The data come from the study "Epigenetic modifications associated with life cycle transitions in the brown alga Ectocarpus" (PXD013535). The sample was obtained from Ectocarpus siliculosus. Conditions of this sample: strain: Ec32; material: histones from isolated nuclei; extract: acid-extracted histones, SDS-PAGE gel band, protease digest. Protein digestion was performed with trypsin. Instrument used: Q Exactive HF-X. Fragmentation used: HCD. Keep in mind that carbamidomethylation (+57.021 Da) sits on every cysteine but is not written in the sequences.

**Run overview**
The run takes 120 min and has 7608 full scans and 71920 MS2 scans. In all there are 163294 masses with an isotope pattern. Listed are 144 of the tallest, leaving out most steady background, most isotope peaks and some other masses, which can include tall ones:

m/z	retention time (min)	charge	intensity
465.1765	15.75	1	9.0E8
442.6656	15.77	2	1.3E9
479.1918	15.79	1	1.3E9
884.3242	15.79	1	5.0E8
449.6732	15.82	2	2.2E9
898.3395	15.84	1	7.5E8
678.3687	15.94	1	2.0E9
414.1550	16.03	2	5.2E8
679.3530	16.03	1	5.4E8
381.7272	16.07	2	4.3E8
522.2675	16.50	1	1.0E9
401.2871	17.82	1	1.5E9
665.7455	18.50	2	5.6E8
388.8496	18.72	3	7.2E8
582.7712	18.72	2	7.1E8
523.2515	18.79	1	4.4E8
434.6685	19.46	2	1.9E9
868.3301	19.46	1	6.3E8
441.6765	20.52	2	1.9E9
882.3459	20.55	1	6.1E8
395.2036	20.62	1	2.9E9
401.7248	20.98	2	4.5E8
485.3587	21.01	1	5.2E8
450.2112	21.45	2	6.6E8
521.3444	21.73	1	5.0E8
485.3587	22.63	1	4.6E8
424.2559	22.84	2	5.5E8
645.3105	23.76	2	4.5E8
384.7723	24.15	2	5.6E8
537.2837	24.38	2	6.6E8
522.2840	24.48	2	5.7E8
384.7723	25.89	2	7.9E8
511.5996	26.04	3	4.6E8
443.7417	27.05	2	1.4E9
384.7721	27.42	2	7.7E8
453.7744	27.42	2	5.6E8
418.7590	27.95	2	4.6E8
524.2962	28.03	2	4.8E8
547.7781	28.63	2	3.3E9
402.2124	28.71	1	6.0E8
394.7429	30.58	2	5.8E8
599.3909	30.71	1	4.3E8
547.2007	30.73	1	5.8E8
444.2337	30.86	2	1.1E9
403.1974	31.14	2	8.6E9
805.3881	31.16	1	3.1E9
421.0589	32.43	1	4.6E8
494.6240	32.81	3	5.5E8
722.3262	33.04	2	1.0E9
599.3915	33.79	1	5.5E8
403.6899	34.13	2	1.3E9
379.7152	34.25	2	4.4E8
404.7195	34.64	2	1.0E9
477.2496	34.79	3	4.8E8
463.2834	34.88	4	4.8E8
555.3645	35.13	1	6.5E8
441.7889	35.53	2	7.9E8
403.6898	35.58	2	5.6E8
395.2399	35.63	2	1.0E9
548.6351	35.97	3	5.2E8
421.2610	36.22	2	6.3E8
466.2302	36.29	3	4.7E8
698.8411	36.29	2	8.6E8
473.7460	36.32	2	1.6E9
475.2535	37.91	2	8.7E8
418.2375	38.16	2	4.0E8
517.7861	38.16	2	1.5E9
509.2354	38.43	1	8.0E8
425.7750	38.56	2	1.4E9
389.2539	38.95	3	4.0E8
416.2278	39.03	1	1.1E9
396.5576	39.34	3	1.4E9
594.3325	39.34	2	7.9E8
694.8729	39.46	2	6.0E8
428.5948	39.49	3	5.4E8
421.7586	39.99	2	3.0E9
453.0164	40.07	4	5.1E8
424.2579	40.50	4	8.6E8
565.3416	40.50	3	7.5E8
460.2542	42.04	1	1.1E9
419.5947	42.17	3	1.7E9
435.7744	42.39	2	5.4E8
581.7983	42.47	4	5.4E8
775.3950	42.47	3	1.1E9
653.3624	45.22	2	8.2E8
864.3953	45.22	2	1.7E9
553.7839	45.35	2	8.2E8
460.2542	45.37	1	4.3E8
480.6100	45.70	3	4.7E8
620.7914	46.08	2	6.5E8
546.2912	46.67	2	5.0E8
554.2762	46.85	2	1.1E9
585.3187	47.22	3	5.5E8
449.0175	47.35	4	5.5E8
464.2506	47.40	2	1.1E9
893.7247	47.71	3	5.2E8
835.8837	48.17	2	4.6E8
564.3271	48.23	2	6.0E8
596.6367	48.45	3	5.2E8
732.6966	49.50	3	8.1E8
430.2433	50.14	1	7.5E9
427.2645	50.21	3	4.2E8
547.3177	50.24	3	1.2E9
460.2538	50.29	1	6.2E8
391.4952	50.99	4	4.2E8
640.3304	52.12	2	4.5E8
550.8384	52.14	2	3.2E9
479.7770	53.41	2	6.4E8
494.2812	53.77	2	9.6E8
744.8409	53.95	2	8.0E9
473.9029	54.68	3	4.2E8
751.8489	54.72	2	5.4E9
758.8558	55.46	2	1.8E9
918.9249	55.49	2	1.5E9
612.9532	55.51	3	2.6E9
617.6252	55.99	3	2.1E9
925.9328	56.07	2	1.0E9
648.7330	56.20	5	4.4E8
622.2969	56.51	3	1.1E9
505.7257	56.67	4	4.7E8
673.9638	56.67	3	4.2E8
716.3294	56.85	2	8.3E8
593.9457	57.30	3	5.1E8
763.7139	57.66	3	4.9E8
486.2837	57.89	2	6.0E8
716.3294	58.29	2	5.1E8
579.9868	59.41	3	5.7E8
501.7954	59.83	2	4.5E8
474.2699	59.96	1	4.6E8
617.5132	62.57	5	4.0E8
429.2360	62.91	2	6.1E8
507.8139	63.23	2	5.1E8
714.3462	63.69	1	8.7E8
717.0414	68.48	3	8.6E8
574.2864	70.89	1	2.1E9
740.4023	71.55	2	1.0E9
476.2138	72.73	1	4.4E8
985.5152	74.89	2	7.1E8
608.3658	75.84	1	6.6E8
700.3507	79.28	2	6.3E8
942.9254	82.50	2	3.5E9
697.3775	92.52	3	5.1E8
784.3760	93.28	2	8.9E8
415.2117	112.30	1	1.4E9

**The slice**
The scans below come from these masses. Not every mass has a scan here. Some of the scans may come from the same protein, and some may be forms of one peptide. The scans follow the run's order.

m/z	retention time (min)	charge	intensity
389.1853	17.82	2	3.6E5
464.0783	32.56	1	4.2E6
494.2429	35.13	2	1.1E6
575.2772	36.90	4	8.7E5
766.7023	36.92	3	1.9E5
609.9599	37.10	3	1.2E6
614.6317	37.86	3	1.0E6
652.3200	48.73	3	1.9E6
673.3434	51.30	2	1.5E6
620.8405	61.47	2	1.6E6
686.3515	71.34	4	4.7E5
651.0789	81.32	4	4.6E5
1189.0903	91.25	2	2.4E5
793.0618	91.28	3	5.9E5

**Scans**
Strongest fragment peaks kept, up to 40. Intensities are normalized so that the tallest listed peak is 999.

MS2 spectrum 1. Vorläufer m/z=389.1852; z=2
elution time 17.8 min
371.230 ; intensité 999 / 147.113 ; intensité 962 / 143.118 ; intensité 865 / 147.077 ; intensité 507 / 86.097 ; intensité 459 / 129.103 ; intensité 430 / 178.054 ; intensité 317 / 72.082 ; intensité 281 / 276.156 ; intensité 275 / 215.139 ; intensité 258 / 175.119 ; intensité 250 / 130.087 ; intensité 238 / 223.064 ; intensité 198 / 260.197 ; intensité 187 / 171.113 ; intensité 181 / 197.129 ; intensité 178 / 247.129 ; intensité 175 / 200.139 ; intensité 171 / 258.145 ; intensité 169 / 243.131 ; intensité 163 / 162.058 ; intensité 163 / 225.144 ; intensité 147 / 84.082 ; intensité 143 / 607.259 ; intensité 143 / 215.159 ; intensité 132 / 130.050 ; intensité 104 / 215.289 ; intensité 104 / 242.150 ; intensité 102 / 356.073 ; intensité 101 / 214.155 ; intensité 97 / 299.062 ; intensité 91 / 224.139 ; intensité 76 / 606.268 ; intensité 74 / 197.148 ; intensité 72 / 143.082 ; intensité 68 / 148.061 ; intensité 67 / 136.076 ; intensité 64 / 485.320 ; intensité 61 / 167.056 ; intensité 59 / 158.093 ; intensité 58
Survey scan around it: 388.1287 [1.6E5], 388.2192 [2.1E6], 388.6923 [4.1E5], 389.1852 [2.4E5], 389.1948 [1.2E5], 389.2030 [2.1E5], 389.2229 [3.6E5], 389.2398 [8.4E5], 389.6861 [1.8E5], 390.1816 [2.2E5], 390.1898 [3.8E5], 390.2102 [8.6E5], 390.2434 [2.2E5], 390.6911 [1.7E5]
Suggested sequence: VASDEEK (prob. 0.30)
What each peak is:
ion	m/z
y1	147.113
y2	276.156
y5	607.259
b2	171.113
b3	258.145
y1-H2O	129.103
y1-NH3	130.087
a2	143.118
Imm-V	72.082
Imm-K-NH3	84.082

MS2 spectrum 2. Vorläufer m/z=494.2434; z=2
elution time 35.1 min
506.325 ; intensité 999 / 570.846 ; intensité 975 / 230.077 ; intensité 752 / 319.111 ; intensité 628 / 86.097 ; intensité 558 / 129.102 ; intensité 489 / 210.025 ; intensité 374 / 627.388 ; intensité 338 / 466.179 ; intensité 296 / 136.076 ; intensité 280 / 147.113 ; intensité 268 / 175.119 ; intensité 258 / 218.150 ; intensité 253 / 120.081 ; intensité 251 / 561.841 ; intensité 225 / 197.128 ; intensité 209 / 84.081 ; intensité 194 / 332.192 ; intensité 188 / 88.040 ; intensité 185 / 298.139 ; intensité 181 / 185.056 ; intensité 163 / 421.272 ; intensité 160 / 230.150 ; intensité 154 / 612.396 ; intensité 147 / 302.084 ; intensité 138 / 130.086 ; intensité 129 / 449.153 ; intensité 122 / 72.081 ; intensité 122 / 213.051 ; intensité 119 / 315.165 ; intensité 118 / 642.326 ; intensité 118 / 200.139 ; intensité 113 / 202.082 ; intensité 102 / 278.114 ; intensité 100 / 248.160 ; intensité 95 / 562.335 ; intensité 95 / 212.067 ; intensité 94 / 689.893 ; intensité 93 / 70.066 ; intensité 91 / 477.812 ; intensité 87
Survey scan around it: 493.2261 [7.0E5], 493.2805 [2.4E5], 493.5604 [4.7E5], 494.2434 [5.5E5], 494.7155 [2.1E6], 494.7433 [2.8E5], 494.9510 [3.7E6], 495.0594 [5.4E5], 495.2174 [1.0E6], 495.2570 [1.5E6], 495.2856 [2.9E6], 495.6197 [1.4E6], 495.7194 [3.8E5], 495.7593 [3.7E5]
Suggested sequence: QLGDYYTK (prob. 0.55)
What each peak is:
ion	m/z
y1	147.113
y2	248.160
y1-H2O	129.102
y1-NH3	130.086
y2-H2O	230.150
Imm-K-NH3	84.081
Imm-L/I	86.097
Imm-D	88.040
Imm-Y	136.076

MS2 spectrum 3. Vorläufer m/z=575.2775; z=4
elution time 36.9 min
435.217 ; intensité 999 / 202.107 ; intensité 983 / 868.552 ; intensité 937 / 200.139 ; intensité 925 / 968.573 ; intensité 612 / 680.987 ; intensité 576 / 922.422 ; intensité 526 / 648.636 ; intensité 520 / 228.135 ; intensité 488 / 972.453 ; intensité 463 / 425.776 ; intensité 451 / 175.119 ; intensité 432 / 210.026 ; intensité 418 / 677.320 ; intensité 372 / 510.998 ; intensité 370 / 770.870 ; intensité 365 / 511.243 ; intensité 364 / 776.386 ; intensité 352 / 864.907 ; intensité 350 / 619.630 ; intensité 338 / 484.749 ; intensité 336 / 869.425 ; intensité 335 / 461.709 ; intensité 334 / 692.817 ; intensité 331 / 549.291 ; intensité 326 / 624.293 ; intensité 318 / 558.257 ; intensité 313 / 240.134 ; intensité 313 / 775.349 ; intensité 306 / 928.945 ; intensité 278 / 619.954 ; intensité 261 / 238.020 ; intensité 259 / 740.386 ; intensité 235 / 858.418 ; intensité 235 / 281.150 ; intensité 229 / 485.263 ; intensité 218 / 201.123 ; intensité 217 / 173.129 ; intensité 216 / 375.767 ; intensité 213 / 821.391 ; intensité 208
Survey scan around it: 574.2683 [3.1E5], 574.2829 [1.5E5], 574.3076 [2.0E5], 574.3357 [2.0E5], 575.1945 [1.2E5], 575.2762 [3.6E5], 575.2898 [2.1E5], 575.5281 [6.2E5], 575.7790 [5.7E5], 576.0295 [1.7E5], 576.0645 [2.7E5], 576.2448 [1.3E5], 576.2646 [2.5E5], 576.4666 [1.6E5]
Suggested sequence: ASVPSGASTGVHEACELR[Methyl]DGGAR (prob. 0.90)
What each peak is:
ion	m/z
y1	175.119
y11++	624.293
y12++	692.817
y14++	770.870
y15++	821.391
y16++	864.907
y18++	928.945
y18+++	619.630
y19++	972.453
y19+++	648.636
y20+++	680.987
b3-H2O	240.134

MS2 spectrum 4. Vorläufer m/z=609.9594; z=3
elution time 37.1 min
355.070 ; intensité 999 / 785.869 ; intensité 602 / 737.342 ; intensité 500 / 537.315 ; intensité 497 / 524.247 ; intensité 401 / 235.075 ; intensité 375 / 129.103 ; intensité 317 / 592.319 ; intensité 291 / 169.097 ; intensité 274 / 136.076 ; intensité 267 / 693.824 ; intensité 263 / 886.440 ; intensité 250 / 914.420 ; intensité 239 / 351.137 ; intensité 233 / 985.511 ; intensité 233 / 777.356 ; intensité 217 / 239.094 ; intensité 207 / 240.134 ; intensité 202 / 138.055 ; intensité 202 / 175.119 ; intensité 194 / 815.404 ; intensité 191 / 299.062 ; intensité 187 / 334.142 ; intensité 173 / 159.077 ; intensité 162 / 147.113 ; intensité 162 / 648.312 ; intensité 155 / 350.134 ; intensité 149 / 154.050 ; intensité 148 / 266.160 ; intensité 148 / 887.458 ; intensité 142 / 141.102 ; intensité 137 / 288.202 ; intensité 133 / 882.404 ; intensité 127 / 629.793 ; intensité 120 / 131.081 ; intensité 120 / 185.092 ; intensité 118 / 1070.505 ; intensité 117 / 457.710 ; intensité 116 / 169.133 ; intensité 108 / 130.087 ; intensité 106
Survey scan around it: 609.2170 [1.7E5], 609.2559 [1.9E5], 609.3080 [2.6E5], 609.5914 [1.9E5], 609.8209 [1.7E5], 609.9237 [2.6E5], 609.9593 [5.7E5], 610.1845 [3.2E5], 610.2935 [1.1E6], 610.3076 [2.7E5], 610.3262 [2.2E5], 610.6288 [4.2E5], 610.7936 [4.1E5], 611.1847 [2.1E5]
Against scan 3, this peptide measures about 470.22 Da lighter. Recurring here: that scan's y1. Moved by the same mass, divided by the ion's charge: that scan's y12++ to 457.710 (y7++ here), y16++ to 629.793 (y11++ here), y18++ to 693.824 (y13++ here), y19++ to 737.342 (y14++ here), y20+++ to 524.247 (y15+++ here).
Suggested sequence: ASVPSGASTGVHEACELR (prob. 0.99)
What each peak is:
ion	m/z
y1	175.119
y2	288.202
y5	648.312
y6	777.356
y7	914.420
y7++	457.710
y9	1070.505
y11++	629.793
y13++	693.824
y14++	737.342
y15++	785.869
y15+++	524.247
b2	159.077
b3-H2O	240.134
a2	131.081

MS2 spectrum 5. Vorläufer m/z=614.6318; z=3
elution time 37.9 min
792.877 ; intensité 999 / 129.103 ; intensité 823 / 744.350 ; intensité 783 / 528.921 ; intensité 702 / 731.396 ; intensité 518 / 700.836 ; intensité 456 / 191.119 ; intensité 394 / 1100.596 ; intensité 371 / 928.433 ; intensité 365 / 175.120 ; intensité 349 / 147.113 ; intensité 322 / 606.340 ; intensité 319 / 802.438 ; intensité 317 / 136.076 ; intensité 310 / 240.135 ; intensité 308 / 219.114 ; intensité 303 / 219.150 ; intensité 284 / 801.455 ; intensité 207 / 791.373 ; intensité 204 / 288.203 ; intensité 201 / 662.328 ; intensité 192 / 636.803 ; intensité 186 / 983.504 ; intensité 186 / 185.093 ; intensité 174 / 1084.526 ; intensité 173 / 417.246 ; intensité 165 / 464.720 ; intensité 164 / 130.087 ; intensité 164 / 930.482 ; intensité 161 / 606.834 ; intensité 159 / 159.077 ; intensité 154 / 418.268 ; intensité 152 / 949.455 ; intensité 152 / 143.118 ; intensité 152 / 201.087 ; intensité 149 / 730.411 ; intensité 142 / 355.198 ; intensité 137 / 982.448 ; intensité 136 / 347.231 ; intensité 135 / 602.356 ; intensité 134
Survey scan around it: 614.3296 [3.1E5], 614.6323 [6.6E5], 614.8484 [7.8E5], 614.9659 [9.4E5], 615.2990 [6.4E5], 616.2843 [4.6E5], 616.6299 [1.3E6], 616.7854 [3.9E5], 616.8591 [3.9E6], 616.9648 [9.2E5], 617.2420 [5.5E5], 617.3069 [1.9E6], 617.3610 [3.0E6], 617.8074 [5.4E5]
Relative to scan 4, this peptide measures about 14.02 Da heavier. Recurring here: that scan's b2, y1 and y2. Moved by the same mass, divided by the ion's charge: scan 4's y5 to 662.328, y6 to 791.373, y7 to 928.433, y7++ to 464.720, y9 to 1084.526.
Suggested sequence: ASVPSGASTGVHEACE[Methyl]LR (prob. 0.50); alternatively ASVPSGASTGVHEACELR[Methyl] (prob. 0.30); alternatively ASVPSGASTGVHE[Methyl]ACELR (prob. 0.15)
Positional isomers that this scan does not fully resolve.
What each peak is, taking the likeliest candidate:
ion	m/z
y1	175.120
y2	288.203
y5	662.328
y6	791.373
y7	928.433
y7++	464.720
y9	1084.526
y11++	636.803
y13++	700.836
y14++	744.350
y15++	792.877
y15+++	528.921
b2	159.077
b4	355.198
b3-H2O	240.135

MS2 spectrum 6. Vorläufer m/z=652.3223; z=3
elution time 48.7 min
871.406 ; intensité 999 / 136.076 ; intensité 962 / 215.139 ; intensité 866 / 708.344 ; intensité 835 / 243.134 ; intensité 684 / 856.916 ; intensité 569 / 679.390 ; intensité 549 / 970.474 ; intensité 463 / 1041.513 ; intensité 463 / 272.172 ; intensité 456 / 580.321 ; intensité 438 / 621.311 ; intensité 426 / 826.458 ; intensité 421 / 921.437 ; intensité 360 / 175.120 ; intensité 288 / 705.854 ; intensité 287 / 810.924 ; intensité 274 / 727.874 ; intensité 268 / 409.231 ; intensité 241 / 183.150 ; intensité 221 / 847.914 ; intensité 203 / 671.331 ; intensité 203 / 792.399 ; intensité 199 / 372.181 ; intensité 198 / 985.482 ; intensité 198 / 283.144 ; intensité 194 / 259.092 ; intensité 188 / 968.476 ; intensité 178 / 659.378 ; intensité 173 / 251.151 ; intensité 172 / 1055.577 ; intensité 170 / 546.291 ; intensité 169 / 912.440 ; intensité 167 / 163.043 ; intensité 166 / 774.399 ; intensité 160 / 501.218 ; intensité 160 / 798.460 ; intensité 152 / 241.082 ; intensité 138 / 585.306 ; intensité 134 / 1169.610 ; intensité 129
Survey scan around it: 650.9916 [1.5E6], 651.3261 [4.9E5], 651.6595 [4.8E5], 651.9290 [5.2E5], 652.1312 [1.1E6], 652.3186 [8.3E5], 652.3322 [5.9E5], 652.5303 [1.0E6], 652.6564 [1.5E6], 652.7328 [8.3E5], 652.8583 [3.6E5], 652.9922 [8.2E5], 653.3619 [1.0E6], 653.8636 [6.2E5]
Suggested sequence: IEEELGDKAVYSGQNFR (prob. 0.99)
What each peak is:
ion	m/z
y1	175.120
y5	621.311
y6	708.344
y7	871.406
y8	970.474
y9	1041.513
y10	1169.610
y10++	585.306
y13++	727.874
y14++	792.399
y15++	856.916
y16++	921.437
b2	243.134
b3	372.181
b4	501.218
b6	671.331
b9	985.482
y15-H2O++	847.914
y16-H2O++	912.440
a2	215.139
internal-EE-H2O	241.082
internal-EE	259.092
Imm-Y	136.076

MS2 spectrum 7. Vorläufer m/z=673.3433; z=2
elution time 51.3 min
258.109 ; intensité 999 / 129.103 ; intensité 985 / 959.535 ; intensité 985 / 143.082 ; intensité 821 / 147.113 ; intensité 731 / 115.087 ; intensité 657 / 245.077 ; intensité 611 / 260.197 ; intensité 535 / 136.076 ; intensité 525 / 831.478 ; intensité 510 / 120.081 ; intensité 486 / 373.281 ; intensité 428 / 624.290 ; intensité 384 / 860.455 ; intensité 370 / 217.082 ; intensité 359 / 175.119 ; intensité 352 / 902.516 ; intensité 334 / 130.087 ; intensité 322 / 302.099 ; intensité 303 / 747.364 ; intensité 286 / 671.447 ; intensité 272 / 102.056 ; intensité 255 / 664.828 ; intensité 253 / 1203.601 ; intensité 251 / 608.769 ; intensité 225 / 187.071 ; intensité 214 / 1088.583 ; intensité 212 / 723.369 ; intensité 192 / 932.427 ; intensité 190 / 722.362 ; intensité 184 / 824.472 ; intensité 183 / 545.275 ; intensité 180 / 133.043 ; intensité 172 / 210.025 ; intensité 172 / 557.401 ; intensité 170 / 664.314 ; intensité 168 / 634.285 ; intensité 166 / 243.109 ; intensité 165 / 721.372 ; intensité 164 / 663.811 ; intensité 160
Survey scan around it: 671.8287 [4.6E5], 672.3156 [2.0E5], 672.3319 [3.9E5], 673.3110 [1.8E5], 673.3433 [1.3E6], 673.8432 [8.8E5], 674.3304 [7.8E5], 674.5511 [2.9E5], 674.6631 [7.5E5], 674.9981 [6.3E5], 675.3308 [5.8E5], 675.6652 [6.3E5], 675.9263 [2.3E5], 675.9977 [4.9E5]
Suggested sequence: AADEGACNALLLK (prob. 0.99)
What each peak is:
ion	m/z
y1	147.113
y2	260.197
y3	373.281
y5	557.401
y6	671.447
y7	831.478
y8	902.516
y9	959.535
y10	1088.583
y11	1203.601
b2	143.082
b3	258.109
y1-H2O	129.103
y1-NH3	130.087
a2	115.087
prec-NH3++	664.828
internal-AD	187.071
internal-DE-CO	217.082
internal-DE	245.077
internal-DEG	302.099
Imm-E	102.056
Imm-C(cam)	133.043

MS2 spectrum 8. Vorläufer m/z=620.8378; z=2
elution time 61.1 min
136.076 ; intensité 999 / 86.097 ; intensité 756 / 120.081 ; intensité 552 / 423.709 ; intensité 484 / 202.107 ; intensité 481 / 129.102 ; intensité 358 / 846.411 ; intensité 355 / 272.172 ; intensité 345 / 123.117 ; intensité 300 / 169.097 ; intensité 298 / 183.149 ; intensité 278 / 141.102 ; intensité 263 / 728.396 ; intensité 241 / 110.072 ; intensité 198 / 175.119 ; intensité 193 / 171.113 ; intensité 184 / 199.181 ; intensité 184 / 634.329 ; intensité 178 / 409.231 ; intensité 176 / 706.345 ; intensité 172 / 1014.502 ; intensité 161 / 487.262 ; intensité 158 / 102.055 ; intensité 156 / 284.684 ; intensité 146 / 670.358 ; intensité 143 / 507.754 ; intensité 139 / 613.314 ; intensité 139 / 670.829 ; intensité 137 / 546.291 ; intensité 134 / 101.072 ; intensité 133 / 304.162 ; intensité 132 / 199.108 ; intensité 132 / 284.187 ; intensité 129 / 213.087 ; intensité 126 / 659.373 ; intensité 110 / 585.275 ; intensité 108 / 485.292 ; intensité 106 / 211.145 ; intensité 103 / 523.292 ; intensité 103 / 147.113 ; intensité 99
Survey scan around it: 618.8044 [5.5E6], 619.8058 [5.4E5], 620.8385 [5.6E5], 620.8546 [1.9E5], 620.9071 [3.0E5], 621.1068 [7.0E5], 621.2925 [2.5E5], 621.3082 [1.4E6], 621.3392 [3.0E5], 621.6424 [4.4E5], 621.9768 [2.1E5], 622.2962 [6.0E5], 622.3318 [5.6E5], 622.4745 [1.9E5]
Suggested sequence: LLPAPDFPTGGR (prob. 0.90)
What each peak is:
ion	m/z
y1	175.119
y5	487.262
y6	634.329
y8	846.411
y8++	423.709
y10	1014.502
y10++	507.754
a2	199.181
Imm-L/I	86.097
Imm-F	120.081

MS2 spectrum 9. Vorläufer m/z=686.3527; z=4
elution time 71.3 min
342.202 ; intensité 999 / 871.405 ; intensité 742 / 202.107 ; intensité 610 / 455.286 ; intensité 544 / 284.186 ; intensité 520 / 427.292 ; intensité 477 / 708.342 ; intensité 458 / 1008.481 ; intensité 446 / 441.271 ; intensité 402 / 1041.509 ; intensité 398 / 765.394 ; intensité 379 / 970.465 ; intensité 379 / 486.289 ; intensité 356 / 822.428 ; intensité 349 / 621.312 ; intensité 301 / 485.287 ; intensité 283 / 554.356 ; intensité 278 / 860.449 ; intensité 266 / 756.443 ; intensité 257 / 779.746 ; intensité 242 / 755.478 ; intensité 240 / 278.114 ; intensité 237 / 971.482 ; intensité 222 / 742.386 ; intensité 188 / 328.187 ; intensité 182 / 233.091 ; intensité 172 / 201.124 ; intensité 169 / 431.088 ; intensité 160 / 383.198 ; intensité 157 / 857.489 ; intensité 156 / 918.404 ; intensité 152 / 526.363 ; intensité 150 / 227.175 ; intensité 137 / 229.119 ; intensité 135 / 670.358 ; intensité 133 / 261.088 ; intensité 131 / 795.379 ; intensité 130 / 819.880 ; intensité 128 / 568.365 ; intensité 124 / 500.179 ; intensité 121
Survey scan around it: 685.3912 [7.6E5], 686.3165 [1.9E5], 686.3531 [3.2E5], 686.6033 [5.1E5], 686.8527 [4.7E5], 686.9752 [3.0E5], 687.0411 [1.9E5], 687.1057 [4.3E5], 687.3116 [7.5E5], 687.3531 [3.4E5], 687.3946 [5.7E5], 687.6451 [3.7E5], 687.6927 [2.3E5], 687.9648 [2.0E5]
Relative to scan 6, the neutral mass is about 787.44 Da heavier. The peaks in common include that scan's y5, y6, y7, y8 and y9.
Suggested sequence: YNQLLRIEEELGDKAVYSGQNFR (prob. 0.90)
What each peak is:
ion	m/z
y5	621.312
y6	708.342
y7	871.405
y8	970.465
y9	1041.509
y20+++	779.746
y21+++	822.428
y22+++	860.449
b2	278.114
b2-NH3	261.088

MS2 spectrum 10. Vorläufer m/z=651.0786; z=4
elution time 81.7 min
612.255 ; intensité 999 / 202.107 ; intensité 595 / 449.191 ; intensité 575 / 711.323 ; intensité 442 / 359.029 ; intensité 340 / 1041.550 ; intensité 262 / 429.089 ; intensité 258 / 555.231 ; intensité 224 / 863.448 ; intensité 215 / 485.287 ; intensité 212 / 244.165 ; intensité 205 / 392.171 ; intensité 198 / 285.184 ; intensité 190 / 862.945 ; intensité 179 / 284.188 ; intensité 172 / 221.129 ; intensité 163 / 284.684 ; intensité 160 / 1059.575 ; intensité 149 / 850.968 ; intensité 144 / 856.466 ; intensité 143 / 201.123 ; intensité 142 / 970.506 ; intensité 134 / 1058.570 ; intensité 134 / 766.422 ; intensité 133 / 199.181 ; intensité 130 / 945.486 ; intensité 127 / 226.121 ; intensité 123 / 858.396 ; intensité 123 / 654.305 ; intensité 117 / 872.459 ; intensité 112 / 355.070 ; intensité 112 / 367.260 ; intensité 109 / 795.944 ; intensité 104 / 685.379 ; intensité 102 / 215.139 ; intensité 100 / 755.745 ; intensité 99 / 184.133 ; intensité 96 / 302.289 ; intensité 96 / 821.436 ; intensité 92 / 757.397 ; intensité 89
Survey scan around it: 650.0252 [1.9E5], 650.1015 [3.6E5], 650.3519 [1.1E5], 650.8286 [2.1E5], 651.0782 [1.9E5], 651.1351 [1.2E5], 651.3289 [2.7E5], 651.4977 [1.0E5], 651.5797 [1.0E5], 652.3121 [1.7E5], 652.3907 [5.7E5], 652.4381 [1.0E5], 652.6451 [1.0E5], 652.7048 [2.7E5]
Suggested sequence: no reliable match

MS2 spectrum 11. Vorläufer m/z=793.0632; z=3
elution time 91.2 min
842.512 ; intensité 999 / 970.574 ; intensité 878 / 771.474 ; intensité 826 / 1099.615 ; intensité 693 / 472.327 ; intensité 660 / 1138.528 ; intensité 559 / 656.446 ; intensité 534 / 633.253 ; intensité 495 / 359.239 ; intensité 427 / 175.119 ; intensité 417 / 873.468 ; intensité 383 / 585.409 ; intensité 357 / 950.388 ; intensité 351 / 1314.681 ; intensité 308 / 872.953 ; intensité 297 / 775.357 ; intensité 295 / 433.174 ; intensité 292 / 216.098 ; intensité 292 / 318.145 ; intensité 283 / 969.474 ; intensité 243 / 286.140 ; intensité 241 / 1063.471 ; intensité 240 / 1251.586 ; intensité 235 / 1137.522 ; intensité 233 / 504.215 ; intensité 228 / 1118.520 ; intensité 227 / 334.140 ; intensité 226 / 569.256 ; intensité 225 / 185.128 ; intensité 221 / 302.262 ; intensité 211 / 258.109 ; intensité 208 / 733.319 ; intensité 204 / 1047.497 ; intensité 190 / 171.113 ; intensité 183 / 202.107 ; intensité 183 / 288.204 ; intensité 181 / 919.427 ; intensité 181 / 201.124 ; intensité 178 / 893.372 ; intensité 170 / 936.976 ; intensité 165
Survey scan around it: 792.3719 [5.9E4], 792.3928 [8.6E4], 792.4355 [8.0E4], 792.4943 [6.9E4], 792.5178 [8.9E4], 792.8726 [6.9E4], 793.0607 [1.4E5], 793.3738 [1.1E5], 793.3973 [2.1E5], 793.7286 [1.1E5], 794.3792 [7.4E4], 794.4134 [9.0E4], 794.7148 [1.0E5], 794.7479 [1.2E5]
Suggested sequence: DGLM[Oxidation]AEPYGLSQEQADAILALR (prob. 0.99)
What each peak is:
ion	m/z
y1	175.119
y2	288.204
y3	359.239
y4	472.327
y5	585.409
y6	656.446
y7	771.474
y8	842.512
y9	970.574
y10	1099.615
y12	1314.681
y16++	872.953
b3	286.140
b4	433.174
b5	504.215
b6	633.253
b8	893.372
b9	950.388
b10	1063.471
b6-CH4SO	569.256
internal-GL	171.113
internal-AI	185.128
internal-LS	201.124
internal-SQ	216.098
internal-QE	258.109
internal-PYG	318.145

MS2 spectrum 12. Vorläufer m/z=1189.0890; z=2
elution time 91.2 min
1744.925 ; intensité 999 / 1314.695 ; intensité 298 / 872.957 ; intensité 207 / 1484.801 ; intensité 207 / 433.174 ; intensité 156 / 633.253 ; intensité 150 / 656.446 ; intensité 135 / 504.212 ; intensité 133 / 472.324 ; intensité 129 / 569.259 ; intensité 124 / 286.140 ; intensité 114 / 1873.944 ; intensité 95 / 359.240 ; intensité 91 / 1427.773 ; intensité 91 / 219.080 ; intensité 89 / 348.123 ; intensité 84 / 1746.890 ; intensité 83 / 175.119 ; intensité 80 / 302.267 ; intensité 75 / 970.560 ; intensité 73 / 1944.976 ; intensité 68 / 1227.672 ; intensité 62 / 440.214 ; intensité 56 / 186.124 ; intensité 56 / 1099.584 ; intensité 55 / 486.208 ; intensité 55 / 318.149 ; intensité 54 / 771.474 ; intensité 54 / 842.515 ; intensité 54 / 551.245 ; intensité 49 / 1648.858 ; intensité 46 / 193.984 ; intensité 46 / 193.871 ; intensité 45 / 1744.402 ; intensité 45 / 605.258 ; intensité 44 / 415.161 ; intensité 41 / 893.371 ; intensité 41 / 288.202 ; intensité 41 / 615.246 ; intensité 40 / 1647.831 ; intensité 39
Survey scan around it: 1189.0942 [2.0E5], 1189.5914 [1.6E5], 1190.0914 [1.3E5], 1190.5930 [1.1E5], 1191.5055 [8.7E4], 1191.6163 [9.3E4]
Same neutral mass as scan 11, in a different charge state and at about the same time. The peaks in common include scan 11's y3, y4, y6, y7, y8, y9, y12 and y16++.
Suggested sequence: DGLM[Oxidation]AEPYGLSQEQADAILALR (prob. 0.99)
What each peak is:
ion	m/z
y1	175.119
y2	288.202
y3	359.240
y4	472.324
y6	656.446
y7	771.474
y8	842.515
y9	970.560
y11	1227.672
y12	1314.695
y13	1427.773
y14	1484.801
y16	1744.925
y16++	872.957
y17	1873.944
y18	1944.976
b3	286.140
b4	433.174
b5	504.212
b6	633.253
b8	893.371
b4-H2O	415.161
b5-CH4SO	440.214
b5-H2O	486.208
b6-CH4SO	569.259
b6-H2O	615.246
a6	605.258
internal-M[Oxidation]A	219.080
internal-GLM[Oxidation]	318.149
internal-M[Oxidation]AE	348.123

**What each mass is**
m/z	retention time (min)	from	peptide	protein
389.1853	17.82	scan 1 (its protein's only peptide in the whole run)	VASDEEK (only a guess)	EF-hand domain-containing protein (D7FR08), if the peptide is right (rests on one peptide)
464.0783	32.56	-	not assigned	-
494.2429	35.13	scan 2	QLGDYYTK (uncertain)	phosphopyruvate hydratase (D8LCB2), if the peptide is right
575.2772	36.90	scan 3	ASVPSGASTGVHEACELR[Methyl]DGGAR	phosphopyruvate hydratase (D8LCB2)
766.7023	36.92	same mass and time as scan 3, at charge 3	ASVPSGASTGVHEACELR[Methyl]DGGAR	phosphopyruvate hydratase (D8LCB2)
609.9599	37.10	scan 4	ASVPSGASTGVHEACELR	phosphopyruvate hydratase (D8LCB2)
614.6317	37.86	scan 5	ASVPSGASTGVHEACE[Methyl]LR (site uncertain)	phosphopyruvate hydratase (D8LCB2)
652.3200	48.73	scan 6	IEEELGDKAVYSGQNFR	phosphopyruvate hydratase (D8LCB2)
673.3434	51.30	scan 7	AADEGACNALLLK	phosphopyruvate hydratase (D8LCB2)
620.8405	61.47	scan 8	LLPAPDFPTGGR	DNA topoisomerase (ATP-hydrolyzing) (D8LPZ0)
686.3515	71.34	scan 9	YNQLLRIEEELGDKAVYSGQNFR	phosphopyruvate hydratase (D8LCB2)
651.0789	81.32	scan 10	not assigned	-
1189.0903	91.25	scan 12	DGLM[Oxidation]AEPYGLSQEQADAILALR	DNA topoisomerase (ATP-hydrolyzing) (D8LPZ0)
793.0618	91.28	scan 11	DGLM[Oxidation]AEPYGLSQEQADAILALR	DNA topoisomerase (ATP-hydrolyzing) (D8LPZ0)

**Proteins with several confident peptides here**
- Scans 3, 4, 5, 6, 7 and 9: 5 peptides of phosphopyruvate hydratase (Esi_0100_0065, D8LCB2). These scans cover residues 76-98, 376-388 and 452-474 of its 480 residues. Scan 2 may belong here too.
- Scans 8, 11 and 12: 2 peptides of DNA topoisomerase (ATP-hydrolyzing) (Esi_0056_0068, D8LPZ0). These scans cover residues 369-380 and 571-592 of its 1031 residues.